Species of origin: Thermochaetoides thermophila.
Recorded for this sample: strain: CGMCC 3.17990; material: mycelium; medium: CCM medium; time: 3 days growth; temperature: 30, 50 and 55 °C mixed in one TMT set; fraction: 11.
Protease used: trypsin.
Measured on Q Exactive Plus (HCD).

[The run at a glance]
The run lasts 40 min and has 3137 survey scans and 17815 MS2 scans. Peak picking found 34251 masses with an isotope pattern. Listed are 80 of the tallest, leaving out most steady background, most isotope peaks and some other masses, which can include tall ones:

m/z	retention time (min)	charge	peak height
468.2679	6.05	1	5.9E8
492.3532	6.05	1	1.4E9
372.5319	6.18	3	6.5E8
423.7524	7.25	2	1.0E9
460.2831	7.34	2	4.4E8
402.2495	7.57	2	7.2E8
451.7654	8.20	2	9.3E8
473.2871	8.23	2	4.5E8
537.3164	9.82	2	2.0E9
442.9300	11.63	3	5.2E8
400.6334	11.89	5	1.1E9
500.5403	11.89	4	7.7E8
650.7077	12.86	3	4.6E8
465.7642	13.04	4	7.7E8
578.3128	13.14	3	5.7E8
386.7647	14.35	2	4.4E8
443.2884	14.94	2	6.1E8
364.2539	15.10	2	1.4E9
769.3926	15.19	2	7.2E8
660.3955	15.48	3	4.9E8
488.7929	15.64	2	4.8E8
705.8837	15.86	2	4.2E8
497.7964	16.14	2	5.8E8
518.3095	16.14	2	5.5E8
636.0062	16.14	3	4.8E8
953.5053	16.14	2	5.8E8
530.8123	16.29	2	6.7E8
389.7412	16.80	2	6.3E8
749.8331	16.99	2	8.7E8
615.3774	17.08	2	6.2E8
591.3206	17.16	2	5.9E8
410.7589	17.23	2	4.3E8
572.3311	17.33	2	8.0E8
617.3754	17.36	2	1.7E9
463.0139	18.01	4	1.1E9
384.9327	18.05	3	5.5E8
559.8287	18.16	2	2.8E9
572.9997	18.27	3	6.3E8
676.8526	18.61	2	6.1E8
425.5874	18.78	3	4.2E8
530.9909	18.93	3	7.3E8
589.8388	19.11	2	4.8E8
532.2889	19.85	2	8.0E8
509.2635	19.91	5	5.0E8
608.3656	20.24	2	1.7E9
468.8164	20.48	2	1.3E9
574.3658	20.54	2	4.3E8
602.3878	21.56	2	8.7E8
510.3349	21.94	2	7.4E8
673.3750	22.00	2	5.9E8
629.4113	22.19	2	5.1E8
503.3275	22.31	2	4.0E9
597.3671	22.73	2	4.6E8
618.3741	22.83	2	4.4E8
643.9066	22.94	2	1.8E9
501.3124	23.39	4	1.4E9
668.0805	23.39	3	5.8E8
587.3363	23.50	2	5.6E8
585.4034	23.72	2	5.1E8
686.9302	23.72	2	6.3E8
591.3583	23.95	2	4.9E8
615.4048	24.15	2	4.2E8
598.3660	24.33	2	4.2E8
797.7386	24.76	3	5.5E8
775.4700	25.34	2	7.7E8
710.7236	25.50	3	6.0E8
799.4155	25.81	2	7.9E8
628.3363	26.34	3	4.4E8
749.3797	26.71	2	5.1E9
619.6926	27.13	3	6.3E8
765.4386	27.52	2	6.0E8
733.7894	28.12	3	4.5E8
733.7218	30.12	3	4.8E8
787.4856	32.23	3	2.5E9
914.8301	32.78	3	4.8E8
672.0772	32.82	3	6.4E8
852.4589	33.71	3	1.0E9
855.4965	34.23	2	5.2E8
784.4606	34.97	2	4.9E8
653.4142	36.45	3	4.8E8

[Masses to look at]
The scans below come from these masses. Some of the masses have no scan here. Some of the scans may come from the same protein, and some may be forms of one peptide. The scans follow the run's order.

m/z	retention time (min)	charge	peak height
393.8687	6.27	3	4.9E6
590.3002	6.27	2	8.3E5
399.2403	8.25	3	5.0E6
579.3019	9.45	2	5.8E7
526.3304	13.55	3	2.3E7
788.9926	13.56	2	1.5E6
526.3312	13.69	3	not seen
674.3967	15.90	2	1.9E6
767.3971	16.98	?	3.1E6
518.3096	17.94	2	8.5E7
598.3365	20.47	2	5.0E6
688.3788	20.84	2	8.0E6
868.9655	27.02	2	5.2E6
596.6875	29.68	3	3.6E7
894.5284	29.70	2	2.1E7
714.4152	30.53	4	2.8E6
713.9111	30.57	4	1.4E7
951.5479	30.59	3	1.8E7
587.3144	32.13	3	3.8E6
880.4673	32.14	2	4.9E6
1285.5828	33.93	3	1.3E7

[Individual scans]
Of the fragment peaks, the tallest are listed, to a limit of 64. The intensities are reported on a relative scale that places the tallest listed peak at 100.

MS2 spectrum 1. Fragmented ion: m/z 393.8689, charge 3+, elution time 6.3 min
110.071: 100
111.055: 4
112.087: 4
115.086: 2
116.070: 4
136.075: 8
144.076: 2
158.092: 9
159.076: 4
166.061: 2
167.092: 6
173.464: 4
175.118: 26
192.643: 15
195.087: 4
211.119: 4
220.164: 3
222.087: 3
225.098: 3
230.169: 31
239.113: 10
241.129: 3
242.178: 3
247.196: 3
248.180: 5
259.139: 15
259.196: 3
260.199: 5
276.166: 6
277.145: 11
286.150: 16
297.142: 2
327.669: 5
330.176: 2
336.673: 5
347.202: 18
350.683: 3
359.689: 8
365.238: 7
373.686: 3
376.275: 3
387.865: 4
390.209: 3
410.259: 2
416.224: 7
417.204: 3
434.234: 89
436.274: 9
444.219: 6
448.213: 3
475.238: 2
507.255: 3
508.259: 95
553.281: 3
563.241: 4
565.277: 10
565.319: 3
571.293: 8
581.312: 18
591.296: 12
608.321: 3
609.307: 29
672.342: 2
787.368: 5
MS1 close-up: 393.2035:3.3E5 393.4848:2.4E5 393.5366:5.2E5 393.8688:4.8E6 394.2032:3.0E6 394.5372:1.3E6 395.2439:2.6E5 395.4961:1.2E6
Peak annotations: y1 175.118 | y2 276.166 | y3 347.202 | y4 434.234 | y5 571.293 | y5++ 286.150 | y6 672.342 | y6++ 336.673 | y7 787.368 | b2 508.259 | b3 609.307 | b4++ 373.686 | b5++ 417.204 | y1-NH3 158.092 | y2-NH3 259.139 | y3-NH3 330.176 | y4-H2O 416.224 | y5-H2O 553.281 | y5-H2O++ 277.145 | y6-H2O++ 327.669 | b3-H2O 591.296 | a1 365.238 | a3 581.312 | precursor-H2O+++ 387.865 | int SA 159.076 | int TH-CO 211.119 | int HS 225.098 | int TH 239.113 | imm H 110.071 | imm R-NH3 112.087 | imm Y 136.075 | whole tag 230.169
Top hit: [+229.1629]-YDTHSATR
Match confidence: secure, 99%
Protein: Uncharacterized protein (CTHT_0023170, G0S4Q6, Chaetomium thermophilum)

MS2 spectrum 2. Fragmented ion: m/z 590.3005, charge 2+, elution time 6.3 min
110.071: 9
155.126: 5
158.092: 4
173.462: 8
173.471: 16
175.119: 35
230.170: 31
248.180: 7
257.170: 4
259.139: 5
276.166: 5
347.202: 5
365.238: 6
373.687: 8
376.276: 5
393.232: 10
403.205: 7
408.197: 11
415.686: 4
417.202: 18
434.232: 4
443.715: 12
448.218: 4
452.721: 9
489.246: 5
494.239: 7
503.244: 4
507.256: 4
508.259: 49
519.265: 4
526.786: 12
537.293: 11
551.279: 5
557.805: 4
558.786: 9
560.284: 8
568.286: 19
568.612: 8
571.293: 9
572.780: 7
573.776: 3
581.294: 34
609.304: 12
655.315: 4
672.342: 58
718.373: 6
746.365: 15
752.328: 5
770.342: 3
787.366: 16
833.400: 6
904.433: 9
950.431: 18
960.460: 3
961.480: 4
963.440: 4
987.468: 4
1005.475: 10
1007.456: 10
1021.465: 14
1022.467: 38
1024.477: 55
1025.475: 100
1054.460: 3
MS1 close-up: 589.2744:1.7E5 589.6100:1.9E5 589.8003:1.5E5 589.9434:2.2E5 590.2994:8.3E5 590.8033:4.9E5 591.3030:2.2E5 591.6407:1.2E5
Same neutral mass as scan 1, in a different charge state and at about the same time. Recurring here: that scan's b5++, y1, y2, y3, y4, y5, y6 and y7.
Peak annotations: y1 175.119 | y2 276.166 | y3 347.202 | y4 434.232 | y5 571.293 | y6 672.342 | y7 787.366 | b1 393.232 | b2 508.259 | b3 609.304 | b4 746.365 | b4++ 373.687 | b5 833.400 | b5++ 417.202 | b6 904.433 | b6++ 452.721 | b7 1005.475 | b7++ 503.244 | y1-NH3 158.092 | y2-NH3 259.139 | y6-NH3 655.315 | y7-NH3 770.342 | b5-H2O++ 408.197 | b6-H2O++ 443.715 | b7-H2O 987.468 | b7-H2O++ 494.239 | a1 365.238 | a4 718.373 | precursor-H2O++ 581.294 | imm H 110.071 | whole tag 230.170
Top hit: [+229.1629]-YDTHSATR
Match confidence: secure, 99%
Protein: Uncharacterized protein (CTHT_0023170, G0S4Q6, Chaetomium thermophilum)

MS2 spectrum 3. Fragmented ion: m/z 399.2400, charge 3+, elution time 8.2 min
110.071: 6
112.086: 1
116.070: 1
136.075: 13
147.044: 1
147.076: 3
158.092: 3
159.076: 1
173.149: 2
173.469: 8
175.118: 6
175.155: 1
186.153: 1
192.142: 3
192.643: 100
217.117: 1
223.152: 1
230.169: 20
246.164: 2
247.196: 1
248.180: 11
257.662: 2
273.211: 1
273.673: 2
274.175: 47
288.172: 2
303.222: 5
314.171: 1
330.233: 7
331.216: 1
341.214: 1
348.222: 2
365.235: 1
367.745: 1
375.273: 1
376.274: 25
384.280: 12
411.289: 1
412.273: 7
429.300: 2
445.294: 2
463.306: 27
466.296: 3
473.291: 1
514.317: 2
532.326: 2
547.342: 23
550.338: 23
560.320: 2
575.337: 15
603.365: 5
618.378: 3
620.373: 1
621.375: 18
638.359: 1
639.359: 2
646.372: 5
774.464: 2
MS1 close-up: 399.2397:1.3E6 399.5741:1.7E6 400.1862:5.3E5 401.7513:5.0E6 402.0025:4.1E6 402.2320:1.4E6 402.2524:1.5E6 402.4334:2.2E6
Peak annotations: y1 376.274 | y2 463.306 | y3 550.338 | y4 621.375 | b3 575.337 | b4 646.372 | y2-H2O 445.294 | y2-H2O++ 223.152 | y3-H2O 532.326 | y4-H2O 603.365 | b2-CH4SO 412.273 | a3 547.342 | a4 618.378 | whole tag 230.169
Top hit: [+229.1629]-M[+15.9949]VVASSK[+229.1629]
Match confidence: probable, 95%
Protein: C-1-tetrahydrofolate synthase, cytoplasmic (CTHT_0045900, G0S9H4, Chaetomium thermophilum)

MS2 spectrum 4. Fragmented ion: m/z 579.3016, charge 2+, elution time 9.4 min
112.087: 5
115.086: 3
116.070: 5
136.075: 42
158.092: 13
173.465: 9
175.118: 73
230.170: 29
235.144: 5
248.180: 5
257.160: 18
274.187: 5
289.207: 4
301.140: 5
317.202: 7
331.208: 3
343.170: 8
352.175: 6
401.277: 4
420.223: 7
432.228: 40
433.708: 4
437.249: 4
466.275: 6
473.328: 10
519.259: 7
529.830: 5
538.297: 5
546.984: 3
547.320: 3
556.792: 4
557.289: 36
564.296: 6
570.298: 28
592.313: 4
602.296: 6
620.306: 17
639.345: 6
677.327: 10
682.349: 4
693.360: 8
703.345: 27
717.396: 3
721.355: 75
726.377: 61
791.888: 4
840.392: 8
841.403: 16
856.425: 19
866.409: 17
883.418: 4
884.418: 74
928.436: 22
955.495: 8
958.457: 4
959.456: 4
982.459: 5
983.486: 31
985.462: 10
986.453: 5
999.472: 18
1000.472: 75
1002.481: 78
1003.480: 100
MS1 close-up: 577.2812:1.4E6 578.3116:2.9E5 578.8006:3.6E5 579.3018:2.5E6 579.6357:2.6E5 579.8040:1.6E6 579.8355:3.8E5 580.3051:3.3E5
Peak annotations: y1 175.118 | y2 274.187 | y3 437.249 | y4 538.297 | y5 639.345 | y6 726.377 | y7 841.403 | b1 317.202 | b2 432.228 | b3 519.259 | b4 620.306 | b5 721.355 | b6 884.418 | b7 983.486 | y1-NH3 158.092 | y2-NH3 257.160 | y3-NH3 420.223 | b4-H2O 602.296 | b5-H2O 703.345 | b6-H2O 866.409 | a1 289.207 | a4 592.313 | a5 693.360 | a6 856.425 | a7 955.495 | precursor-H2O++ 570.298 | imm R-NH3 112.087 | imm Y 136.075 | whole tag 230.170
Top hit: [+229.1629]-SDSTTYVR
Match confidence: secure, 99%
Protein: C-1-tetrahydrofolate synthase, cytoplasmic (CTHT_0045900, G0S9H4, Chaetomium thermophilum)

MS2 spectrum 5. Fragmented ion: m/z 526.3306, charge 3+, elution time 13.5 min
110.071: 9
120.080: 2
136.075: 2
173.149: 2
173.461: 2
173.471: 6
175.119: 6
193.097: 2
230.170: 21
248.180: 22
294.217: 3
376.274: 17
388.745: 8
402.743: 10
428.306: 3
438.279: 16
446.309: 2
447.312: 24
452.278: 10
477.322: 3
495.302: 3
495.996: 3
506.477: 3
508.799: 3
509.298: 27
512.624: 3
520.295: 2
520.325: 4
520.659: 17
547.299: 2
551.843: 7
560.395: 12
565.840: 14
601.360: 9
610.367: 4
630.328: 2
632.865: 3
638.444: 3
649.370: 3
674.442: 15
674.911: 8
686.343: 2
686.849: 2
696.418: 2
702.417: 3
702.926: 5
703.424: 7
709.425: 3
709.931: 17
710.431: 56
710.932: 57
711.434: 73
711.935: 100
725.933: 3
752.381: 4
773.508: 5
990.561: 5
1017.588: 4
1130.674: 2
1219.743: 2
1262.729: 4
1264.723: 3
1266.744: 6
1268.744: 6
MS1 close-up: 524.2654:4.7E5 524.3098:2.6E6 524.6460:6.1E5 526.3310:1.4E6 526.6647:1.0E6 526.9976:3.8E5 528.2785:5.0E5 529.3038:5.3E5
Peak annotations: y1 376.274 | y2 447.312 | y3 560.395 | y4 674.442 | y5 773.508 | y7 990.561 | b1++ 294.217 | b3++ 402.743 | b4++ 452.278 | b5 1017.588 | b5++ 509.298 | b6 1130.674 | b6++ 565.840 | b7++ 601.360 | precursor-H2O+++ 520.325 | precursor-NH3+++ 520.659 | whole tag 230.170
Top hit: [+229.1629]-K[+229.1629]GC[+57.0215]VNLAK[+229.1629]
Match confidence: secure, 99%
Protein: C-1-tetrahydrofolate synthase, cytoplasmic (CTHT_0045900, G0S9H4, Chaetomium thermophilum)

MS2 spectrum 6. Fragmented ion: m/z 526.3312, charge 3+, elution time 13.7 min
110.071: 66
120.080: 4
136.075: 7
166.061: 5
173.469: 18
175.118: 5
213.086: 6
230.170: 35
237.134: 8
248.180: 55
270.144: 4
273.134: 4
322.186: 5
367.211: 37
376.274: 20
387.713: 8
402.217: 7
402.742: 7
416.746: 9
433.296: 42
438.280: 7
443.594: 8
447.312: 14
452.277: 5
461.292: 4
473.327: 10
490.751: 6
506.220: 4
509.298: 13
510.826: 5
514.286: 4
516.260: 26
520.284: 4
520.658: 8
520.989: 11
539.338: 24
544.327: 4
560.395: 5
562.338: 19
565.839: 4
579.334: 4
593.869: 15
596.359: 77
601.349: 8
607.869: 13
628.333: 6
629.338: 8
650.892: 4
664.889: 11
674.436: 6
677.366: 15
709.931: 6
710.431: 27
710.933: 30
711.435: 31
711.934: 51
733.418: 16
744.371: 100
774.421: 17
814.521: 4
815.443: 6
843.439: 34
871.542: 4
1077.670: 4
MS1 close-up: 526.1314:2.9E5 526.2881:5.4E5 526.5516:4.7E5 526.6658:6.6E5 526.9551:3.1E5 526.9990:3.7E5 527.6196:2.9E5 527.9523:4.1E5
The same precursor as scan 5 and at about the same time. The peaks in common include that scan's b3++, b4++, b5++, b6++, y1, y2, y3 and y4.
Peak annotations: y1 376.274 | y2 447.312 | y3 560.395 | y4 674.436 | b3++ 402.742 | b4++ 452.277 | b5++ 509.298 | b6++ 565.839 | precursor-NH3+++ 520.658 | whole tag 230.170 | precursor-NH3+++ M+1 520.989
Top hit: [+229.1629]-K[+229.1629]GC[+57.0215]VNLAK[+229.1629]
Match confidence: probable, 90%
Protein: C-1-tetrahydrofolate synthase, cytoplasmic (CTHT_0045900, G0S9H4, Chaetomium thermophilum)

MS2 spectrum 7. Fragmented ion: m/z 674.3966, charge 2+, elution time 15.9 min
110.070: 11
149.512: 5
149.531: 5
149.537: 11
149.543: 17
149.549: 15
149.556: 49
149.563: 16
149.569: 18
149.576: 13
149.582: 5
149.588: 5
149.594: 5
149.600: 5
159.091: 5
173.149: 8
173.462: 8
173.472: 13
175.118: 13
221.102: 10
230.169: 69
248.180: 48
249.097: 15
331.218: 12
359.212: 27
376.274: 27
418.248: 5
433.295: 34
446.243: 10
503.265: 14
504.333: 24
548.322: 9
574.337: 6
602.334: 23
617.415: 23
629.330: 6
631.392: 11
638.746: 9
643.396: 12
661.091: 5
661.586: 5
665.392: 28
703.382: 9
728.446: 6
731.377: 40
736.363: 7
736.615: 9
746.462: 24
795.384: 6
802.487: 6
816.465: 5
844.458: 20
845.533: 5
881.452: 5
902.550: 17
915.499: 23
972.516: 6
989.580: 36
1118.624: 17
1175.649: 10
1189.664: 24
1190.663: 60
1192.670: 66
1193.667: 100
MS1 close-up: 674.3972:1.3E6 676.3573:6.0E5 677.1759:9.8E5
Peak annotations: y1 376.274 | y2 433.295 | y3 504.333 | y4 617.415 | y5 746.462 | y6 845.533 | y7 902.550 | y8 989.580 | b1 359.212 | b2 446.243 | b3 503.265 | b4 602.334 | b5 731.377 | b6 844.458 | b7 915.499 | b8 972.516 | y5-H2O 728.446 | a1 331.218 | a2 418.248 | a4 574.337 | a5 703.382 | a6 816.465 | precursor-H2O++ 665.392 | whole tag 230.169
Top hit: [+229.1629]-ESGVELAGK[+229.1629]
Match confidence: secure, 99%
Protein: C-1-tetrahydrofolate synthase, cytoplasmic (CTHT_0045900, G0S9H4, Chaetomium thermophilum)

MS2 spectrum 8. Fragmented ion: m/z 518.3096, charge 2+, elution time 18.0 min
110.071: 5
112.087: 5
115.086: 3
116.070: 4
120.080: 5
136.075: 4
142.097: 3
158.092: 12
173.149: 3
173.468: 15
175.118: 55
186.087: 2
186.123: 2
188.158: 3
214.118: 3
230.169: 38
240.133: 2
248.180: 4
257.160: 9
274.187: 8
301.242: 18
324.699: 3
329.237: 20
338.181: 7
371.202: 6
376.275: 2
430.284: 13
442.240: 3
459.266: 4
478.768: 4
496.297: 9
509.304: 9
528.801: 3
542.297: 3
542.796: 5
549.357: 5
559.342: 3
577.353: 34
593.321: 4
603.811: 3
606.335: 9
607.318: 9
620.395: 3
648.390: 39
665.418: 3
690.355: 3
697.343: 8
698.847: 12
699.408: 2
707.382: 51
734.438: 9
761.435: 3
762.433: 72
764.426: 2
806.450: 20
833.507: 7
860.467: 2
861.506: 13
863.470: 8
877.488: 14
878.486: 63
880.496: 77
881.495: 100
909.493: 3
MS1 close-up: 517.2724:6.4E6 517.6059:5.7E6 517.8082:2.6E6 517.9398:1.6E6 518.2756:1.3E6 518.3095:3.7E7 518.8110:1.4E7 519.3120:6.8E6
Peak annotations: y1 175.118 | y2 274.187 | y4 459.266 | y5 606.335 | y6 707.382 | b1 329.237 | b2 430.284 | b3 577.353 | b4 648.390 | b5 762.433 | b6 861.506 | y1-NH3 158.092 | y2-NH3 257.160 | y3-NH3 371.202 | y4-NH3 442.240 | y6-NH3 690.355 | b3-H2O 559.342 | a1 301.242 | a3 549.357 | a4 620.395 | a5 734.438 | a6 833.507 | precursor-H2O++ 509.304 | int AN 186.087 | int NV-CO 186.123 | int NV 214.118 | imm R-NH3 112.087 | imm F 120.080 | whole tag 230.169
Top hit: [+229.1629]-VTFANVR
Match confidence: secure, 99%
Protein: C-1-tetrahydrofolate synthase, cytoplasmic (CTHT_0045900, G0S9H4, Chaetomium thermophilum)

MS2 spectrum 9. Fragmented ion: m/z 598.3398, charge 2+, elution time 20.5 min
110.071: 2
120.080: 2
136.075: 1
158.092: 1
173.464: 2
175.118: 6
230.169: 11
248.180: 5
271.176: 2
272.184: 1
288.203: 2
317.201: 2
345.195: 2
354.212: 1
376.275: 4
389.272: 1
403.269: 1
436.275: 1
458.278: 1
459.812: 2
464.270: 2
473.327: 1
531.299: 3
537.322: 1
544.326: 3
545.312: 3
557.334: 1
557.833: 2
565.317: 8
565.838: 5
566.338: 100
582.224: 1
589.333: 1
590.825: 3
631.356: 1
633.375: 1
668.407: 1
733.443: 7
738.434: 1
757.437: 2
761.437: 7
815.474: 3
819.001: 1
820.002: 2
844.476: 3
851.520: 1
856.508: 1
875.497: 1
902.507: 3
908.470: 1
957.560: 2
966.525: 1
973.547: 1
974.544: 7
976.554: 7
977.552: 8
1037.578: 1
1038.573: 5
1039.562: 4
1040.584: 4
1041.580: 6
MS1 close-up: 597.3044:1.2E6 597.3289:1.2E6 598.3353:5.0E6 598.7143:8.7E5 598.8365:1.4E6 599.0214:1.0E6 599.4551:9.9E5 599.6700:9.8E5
Peak annotations: y1 175.118 | y2 288.203 | y5 631.356 | b1 317.201 | b2 464.270 | b3 565.317 | b5 761.437 | b6 908.470 | y1-NH3 158.092 | y2-NH3 271.176 | y6-CH4SO 668.407 | y7-CH4SO 815.474 | b6-CH4SO 844.476 | b7-CH4SO 957.560 | a2 436.275 | a3 537.322 | a5 733.443 | precursor-CH4SO++ 566.338 | precursor-H2O++ 589.333 | imm F 120.080 | whole tag 230.169
Top hit: [+229.1629]-SFTPVM[+15.9949]LR
Match confidence: probable, 90%
Protein: C-1-tetrahydrofolate synthase, cytoplasmic (CTHT_0045900, G0S9H4, Chaetomium thermophilum)

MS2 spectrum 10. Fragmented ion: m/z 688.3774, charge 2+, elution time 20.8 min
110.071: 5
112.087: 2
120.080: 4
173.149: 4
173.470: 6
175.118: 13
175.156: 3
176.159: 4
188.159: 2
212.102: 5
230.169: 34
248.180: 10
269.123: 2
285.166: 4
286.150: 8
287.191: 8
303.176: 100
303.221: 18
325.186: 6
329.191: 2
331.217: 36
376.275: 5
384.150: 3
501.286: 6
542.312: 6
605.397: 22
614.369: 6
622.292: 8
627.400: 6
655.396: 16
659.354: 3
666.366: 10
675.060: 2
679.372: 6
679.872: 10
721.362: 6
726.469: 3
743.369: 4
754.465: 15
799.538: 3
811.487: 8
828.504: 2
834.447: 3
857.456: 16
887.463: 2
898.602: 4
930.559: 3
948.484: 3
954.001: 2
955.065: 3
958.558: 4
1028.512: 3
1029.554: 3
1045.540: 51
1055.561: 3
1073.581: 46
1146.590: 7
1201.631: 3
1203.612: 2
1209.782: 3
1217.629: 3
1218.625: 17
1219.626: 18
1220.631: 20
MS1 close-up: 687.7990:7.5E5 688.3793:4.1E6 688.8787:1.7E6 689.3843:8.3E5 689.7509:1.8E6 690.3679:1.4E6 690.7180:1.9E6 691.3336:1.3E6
Peak annotations: y1 175.118 | y2 303.176 | y5 622.292 | y6 721.362 | y7 834.447 | y8 948.484 | y9 1045.540 | b1 331.217 | b3 542.312 | b4 655.396 | b5 754.465 | b6 811.487 | b7 958.558 | b8 1073.581 | b9 1201.631 | y2-H2O 285.166 | y2-NH3 286.150 | y9-NH3 1028.512 | b8-H2O 1055.561 | a1 303.221 | a4 627.400 | a5 726.469 | a7 930.559 | precursor-H2O++ 679.372 | precursor-NH3++ 679.872 | int PN 212.102 | int PNL 325.186 | imm R-NH3 112.087 | imm F 120.080 | whole tag 230.169
Top hit: [+229.1629]-TPNLVGFDQR
Match confidence: secure, 99%
Protein: Putative exocyst complex component sec3 protein (CTHT_0043330, G0S8T7, Chaetomium thermophilum)

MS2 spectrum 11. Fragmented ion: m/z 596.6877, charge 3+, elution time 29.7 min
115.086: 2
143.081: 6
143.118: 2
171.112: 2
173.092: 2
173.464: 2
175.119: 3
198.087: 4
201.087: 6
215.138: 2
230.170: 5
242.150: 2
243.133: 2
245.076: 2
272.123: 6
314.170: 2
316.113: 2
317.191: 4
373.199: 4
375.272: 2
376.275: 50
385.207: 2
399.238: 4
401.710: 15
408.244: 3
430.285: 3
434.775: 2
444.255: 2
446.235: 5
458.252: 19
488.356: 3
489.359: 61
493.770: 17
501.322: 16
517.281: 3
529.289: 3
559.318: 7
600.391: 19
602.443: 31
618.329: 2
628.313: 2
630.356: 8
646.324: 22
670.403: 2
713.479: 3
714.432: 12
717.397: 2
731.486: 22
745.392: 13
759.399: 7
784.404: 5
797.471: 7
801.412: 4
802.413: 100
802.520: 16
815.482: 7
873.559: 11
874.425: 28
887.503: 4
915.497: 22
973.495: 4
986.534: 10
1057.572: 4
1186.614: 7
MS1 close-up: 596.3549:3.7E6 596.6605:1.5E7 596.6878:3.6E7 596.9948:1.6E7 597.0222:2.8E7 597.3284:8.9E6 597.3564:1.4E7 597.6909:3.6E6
Peak annotations: y1 376.275 | y2 489.359 | y3 602.443 | y4 731.486 | y5 802.520 | y6 873.559 | b3 517.281 | b4 646.324 | b5 745.392 | b6 802.413 | b7 915.497 | b8 986.534 | b9 1057.572 | b10 1186.614 | y4-H2O 713.479 | b4-H2O 628.313 | b6-H2O 784.404 | a4 618.329 | a5 717.397 | a7 887.503 | int AA-CO 115.086 | int AA 143.081 | int GI-CO 143.118 | int GI 171.112 | int AE-CO 173.092 | int AE 201.087 | int EL-CO 215.138 | int GIA 242.150 | int EL 243.133 | int AAE 272.123 | int AEL 314.170 | int IAAE 385.207 | whole tag 230.170
Top hit: [+229.1629]-ASEEVGIAAELIK[+229.1629]
Match confidence: secure, 99%
Protein: C-1-tetrahydrofolate synthase, cytoplasmic (CTHT_0045900, G0S9H4, Chaetomium thermophilum)
Likely also present: [+229.1629]-SIAVNTVDEALEAAR [z=3] - y1 175.119 | y3 317.191 | b2 430.285 | y4 446.235 | b3 501.322 | y5 559.318 | b4 600.391 | y6 630.356 | b5 714.432 | y7 759.399 | b6 815.482 | y8 874.425 | y9 973.495

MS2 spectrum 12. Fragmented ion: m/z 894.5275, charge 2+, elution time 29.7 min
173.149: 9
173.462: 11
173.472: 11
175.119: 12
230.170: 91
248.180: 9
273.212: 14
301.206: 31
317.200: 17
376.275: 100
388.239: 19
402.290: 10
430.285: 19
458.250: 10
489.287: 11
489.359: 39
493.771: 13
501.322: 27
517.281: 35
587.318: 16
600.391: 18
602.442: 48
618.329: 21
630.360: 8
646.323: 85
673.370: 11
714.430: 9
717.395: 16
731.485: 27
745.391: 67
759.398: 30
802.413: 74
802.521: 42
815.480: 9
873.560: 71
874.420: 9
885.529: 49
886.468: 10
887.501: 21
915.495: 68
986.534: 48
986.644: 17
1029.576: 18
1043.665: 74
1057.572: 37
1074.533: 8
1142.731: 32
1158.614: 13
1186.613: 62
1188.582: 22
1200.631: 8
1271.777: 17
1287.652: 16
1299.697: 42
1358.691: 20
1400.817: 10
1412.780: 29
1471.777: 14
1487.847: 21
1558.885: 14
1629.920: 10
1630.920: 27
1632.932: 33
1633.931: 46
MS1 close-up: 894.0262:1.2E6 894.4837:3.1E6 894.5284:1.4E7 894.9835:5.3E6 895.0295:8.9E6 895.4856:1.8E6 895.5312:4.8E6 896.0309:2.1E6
Same neutral mass as scan 11, in a different charge state and at about the same time. Shared peaks include scan 11's b9, b10, y1, y2, y3, y4, y5 and y6.
Peak annotations: y1 376.275 | y2 489.359 | y3 602.442 | y4 731.485 | y5 802.521 | y6 873.560 | y7 986.644 | y8 1043.665 | y9 1142.731 | y10 1271.777 | y11 1400.817 | y12 1487.847 | b1 301.206 | b2 388.239 | b3 517.281 | b4 646.323 | b5 745.391 | b6 802.413 | b7 915.495 | b8 986.534 | b9 1057.572 | b10 1186.613 | b11 1299.697 | b12 1412.780 | a1 273.212 | a3 489.287 | a4 618.329 | a5 717.395 | a7 887.501 | precursor-H2O++ 885.529 | whole tag 230.170
Top hit: [+229.1629]-ASEEVGIAAELIK[+229.1629]
Match confidence: secure, 99%
Protein: C-1-tetrahydrofolate synthase, cytoplasmic (CTHT_0045900, G0S9H4, Chaetomium thermophilum)
Likely also present: [+229.1629]-SIAVNTVDEALEAAR [z=2] - y1 175.119 | b2 430.285 | b3 501.322 | b4 600.391 | y6 630.360 | b5 714.430 | y7 759.398 | b6 815.480 | y8 874.420 | b8 1029.576 | y10 1074.533 | b9 1158.614 | y11 1188.582 | y12 1287.652 | y13 1358.691 | b12 1471.777

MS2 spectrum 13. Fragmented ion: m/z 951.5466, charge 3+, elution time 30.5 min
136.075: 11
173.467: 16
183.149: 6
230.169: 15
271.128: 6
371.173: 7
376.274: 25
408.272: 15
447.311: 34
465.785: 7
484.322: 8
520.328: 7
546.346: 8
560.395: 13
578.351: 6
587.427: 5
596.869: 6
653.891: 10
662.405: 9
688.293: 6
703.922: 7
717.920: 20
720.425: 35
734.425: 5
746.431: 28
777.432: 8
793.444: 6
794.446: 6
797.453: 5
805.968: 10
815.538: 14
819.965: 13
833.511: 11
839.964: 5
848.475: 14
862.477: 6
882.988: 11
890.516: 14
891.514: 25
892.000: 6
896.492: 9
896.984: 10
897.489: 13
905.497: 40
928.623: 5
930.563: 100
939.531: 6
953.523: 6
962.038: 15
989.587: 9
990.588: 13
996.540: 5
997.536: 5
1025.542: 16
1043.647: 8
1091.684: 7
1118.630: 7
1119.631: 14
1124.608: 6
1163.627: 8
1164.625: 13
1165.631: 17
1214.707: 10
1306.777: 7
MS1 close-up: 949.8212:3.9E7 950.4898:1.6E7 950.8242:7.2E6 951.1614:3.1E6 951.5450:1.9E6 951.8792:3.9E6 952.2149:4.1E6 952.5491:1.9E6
Peak annotations: y1 376.274 | y2 447.311 | y3 560.395 | y4 720.425 | y5 833.511 | y6 930.563 | y6++ 465.785 | y7 1043.647 | y9 1214.707 | b1 587.427 | b3 815.538 | b3++ 408.272 | b4 928.623 | b5 1091.684 | b5++ 546.346 | b6++ 596.869 | b7 1306.777 | b7++ 653.891 | b8++ 717.920 | b9++ 746.431 | b10++ 819.965 | b11++ 848.475 | b12++ 905.497 | b13++ 962.038 | y18-H2O++ 1124.608 | b11-NH3++ 839.964 | b12-H2O++ 896.492 | b12-NH3++ 896.984 | b13-NH3++ 953.523 | int PIC[+57.0215] 371.173 | imm Y 136.075 | whole tag 230.169 | b12-NH3++ M+1 897.489
Top hit: [+229.1629]-K[+229.1629]IDLYTNQGFGNLPIC[+57.0215]IAK[+229.1629]
Match confidence: secure, 99%
Protein: C-1-tetrahydrofolate synthase, cytoplasmic (CTHT_0045900, G0S9H4, Chaetomium thermophilum)

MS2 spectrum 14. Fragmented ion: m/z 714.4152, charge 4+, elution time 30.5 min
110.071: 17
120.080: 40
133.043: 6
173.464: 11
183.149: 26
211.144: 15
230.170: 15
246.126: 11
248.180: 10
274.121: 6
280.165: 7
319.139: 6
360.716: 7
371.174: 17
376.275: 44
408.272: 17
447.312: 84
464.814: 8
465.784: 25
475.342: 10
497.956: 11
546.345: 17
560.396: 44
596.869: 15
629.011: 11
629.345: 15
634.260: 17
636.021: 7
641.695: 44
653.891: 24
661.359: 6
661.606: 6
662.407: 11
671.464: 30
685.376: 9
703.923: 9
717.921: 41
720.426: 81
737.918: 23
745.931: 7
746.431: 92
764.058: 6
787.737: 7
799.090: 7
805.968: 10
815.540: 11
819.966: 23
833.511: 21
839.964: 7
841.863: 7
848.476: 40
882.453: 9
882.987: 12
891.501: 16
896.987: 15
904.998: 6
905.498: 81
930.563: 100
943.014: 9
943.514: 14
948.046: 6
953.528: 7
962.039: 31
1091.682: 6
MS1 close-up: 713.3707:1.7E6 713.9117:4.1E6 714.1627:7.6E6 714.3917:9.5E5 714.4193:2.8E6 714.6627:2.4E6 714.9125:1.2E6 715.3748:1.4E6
Peak annotations: y1 376.275 | y2 447.312 | y3 560.396 | y4 720.426 | y4++ 360.716 | y5 833.511 | y6 930.563 | y6++ 465.784 | b3 815.540 | b3++ 408.272 | b4++ 464.814 | b5 1091.682 | b5++ 546.345 | b6++ 596.869 | b7++ 653.891 | b8++ 717.921 | b9++ 746.431 | b10++ 819.966 | b11++ 848.476 | b12++ 905.498 | b13++ 962.039 | b9-NH3++ 737.918 | b11-NH3++ 839.964 | b12-NH3++ 896.987 | b13-NH3++ 953.528 | int LP-CO 183.149 | int LP 211.144 | int IC[+57.0215]-CO 246.126 | int IC[+57.0215] 274.121 | int FGN 319.139 | int PIC[+57.0215] 371.174 | imm F 120.080 | imm C(cam) 133.043 | whole tag 230.170
Top hit: [+229.1629]-K[+229.1629]IDLYTNQGFGNLPIC[+57.0215]IAK[+229.1629] via the M+2 peak
Match confidence: secure, 99%
Protein: C-1-tetrahydrofolate synthase, cytoplasmic (CTHT_0045900, G0S9H4, Chaetomium thermophilum)

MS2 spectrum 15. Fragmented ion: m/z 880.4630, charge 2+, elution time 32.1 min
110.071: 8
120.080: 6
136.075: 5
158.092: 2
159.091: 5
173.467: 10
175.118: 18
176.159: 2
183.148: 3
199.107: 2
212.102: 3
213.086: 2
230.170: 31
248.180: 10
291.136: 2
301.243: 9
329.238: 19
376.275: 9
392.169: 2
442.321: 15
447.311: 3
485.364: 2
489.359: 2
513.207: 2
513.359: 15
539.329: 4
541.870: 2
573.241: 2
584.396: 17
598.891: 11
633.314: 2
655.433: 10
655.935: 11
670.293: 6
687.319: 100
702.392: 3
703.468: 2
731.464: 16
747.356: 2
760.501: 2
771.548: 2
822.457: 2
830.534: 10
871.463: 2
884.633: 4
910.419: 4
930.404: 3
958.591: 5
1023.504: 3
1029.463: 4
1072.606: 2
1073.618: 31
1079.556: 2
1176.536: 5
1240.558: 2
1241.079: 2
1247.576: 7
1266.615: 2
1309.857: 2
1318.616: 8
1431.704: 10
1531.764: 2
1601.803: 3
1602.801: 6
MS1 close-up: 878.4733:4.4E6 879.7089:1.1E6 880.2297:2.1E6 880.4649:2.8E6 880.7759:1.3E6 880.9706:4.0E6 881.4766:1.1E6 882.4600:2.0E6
Peak annotations: y1 175.118 | y5 687.319 | y7 930.404 | y9 1176.536 | y10 1247.576 | y11 1318.616 | y12 1431.704 | b1 329.238 | b2 442.321 | b3 513.359 | b4 584.396 | b5 731.464 | b6 830.534 | b7 958.591 | b8 1073.618 | y1-NH3 158.092 | y4-NH3 573.241 | y5-NH3 670.293 | a1 301.243 | a3 485.364 | a5 703.468 | precursor-H2O++ 871.463 | int PN 212.102 | int DP 213.086 | int DPNW 513.207 | imm F 120.080 | imm W 159.091 | whole tag 230.170
Top hit: [+229.1629]-VLAAFVQDPNWDR
Match confidence: probable, 90%
Protein: Sorting nexin-3 (CTHT_0011560, G0S0X3, Chaetomium thermophilum)

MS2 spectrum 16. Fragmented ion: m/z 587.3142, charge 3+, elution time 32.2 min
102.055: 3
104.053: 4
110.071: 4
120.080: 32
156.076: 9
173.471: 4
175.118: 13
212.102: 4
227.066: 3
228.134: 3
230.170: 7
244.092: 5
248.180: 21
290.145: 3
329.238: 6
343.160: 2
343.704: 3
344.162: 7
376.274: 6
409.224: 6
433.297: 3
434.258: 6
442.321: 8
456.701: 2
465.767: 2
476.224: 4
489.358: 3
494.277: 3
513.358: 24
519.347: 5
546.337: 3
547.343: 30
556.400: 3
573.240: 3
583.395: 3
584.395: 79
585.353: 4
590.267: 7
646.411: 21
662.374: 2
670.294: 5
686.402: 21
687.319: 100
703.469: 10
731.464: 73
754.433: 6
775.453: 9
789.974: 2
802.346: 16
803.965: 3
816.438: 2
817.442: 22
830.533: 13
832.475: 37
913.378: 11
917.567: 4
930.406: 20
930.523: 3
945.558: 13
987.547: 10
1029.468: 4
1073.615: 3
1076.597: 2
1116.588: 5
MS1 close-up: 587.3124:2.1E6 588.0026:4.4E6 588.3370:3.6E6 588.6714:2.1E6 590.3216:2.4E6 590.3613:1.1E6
Same neutral mass as scan 15, at another charge and at about the same time. Shared peaks include that scan's b3, b4, b5, b6, b8, y1, y5 and y7.
Peak annotations: y1 175.118 | y2 290.145 | y3 476.224 | y4 590.267 | y5 687.319 | y5++ 344.162 | y6 802.346 | y7 930.406 | y8 1029.468 | b1 329.238 | b2 442.321 | b3 513.358 | b4 584.395 | b5 731.464 | b6 830.533 | b8 1073.615 | y4-NH3 573.240 | y5-NH3 670.294 | y7-NH3 913.378 | y7-H2O++ 456.701 | a4 556.400 | a5 703.469 | int PN 212.102 | int VQ 228.134 | int QD 244.092 | int VQD 343.160 | imm F 120.080 | whole tag 230.170
Top hit: [+229.1629]-VLAAFVQDPNWDR
Match confidence: secure, 99%
Protein: Sorting nexin-3 (CTHT_0011560, G0S0X3, Chaetomium thermophilum)

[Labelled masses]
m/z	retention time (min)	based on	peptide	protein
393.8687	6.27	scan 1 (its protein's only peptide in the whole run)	[+229.1629]-YDTHSATR	Uncharacterized protein (G0S4Q6) (rests on one peptide)
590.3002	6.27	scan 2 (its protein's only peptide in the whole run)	[+229.1629]-YDTHSATR	Uncharacterized protein (G0S4Q6) (rests on one peptide)
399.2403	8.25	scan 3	[+229.1629]-M[+15.9949]VVASSK[+229.1629]	C-1-tetrahydrofolate synthase, cytoplasmic (G0S9H4)
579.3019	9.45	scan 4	[+229.1629]-SDSTTYVR	C-1-tetrahydrofolate synthase, cytoplasmic (G0S9H4)
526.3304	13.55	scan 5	[+229.1629]-K[+229.1629]GC[+57.0215]VNLAK[+229.1629]	C-1-tetrahydrofolate synthase, cytoplasmic (G0S9H4)
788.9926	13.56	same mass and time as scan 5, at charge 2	[+229.1629]-K[+229.1629]GC[+57.0215]VNLAK[+229.1629]	C-1-tetrahydrofolate synthase, cytoplasmic (G0S9H4)
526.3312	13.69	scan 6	[+229.1629]-K[+229.1629]GC[+57.0215]VNLAK[+229.1629]	C-1-tetrahydrofolate synthase, cytoplasmic (G0S9H4)
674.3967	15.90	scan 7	[+229.1629]-ESGVELAGK[+229.1629]	C-1-tetrahydrofolate synthase, cytoplasmic (G0S9H4)
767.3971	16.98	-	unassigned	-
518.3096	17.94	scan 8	[+229.1629]-VTFANVR	C-1-tetrahydrofolate synthase, cytoplasmic (G0S9H4)
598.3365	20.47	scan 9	[+229.1629]-SFTPVM[+15.9949]LR	C-1-tetrahydrofolate synthase, cytoplasmic (G0S9H4)
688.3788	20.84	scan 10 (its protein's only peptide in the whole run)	[+229.1629]-TPNLVGFDQR	Putative exocyst complex component sec3 protein (G0S8T7) (rests on one peptide)
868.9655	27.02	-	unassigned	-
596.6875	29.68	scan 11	[+229.1629]-ASEEVGIAAELIK[+229.1629]	C-1-tetrahydrofolate synthase, cytoplasmic (G0S9H4)
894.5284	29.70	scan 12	[+229.1629]-ASEEVGIAAELIK[+229.1629]	C-1-tetrahydrofolate synthase, cytoplasmic (G0S9H4)
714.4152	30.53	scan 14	[+229.1629]-K[+229.1629]IDLYTNQGFGNLPIC[+57.0215]IAK[+229.1629] via the M+2 peak	C-1-tetrahydrofolate synthase, cytoplasmic (G0S9H4)
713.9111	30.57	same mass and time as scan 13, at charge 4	[+229.1629]-K[+229.1629]IDLYTNQGFGNLPIC[+57.0215]IAK[+229.1629]	C-1-tetrahydrofolate synthase, cytoplasmic (G0S9H4)
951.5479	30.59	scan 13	[+229.1629]-K[+229.1629]IDLYTNQGFGNLPIC[+57.0215]IAK[+229.1629]	C-1-tetrahydrofolate synthase, cytoplasmic (G0S9H4)
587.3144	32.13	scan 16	[+229.1629]-VLAAFVQDPNWDR	Sorting nexin-3 (G0S0X3)
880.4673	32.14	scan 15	[+229.1629]-VLAAFVQDPNWDR	Sorting nexin-3 (G0S0X3)
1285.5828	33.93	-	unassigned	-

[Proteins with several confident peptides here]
- Scans 3, 4, 5, 6, 7, 8, 9, 11, 12, 13 and 14: 8 peptides of C-1-tetrahydrofolate synthase, cytoplasmic (CTHT_0045900, G0S9H4, Chaetomium thermophilum). These scans cover residues 180-187, 192-204, 289-297, 533-539, 617-624, 718-724, 871-878 and 987-1005 of its 1074 residues.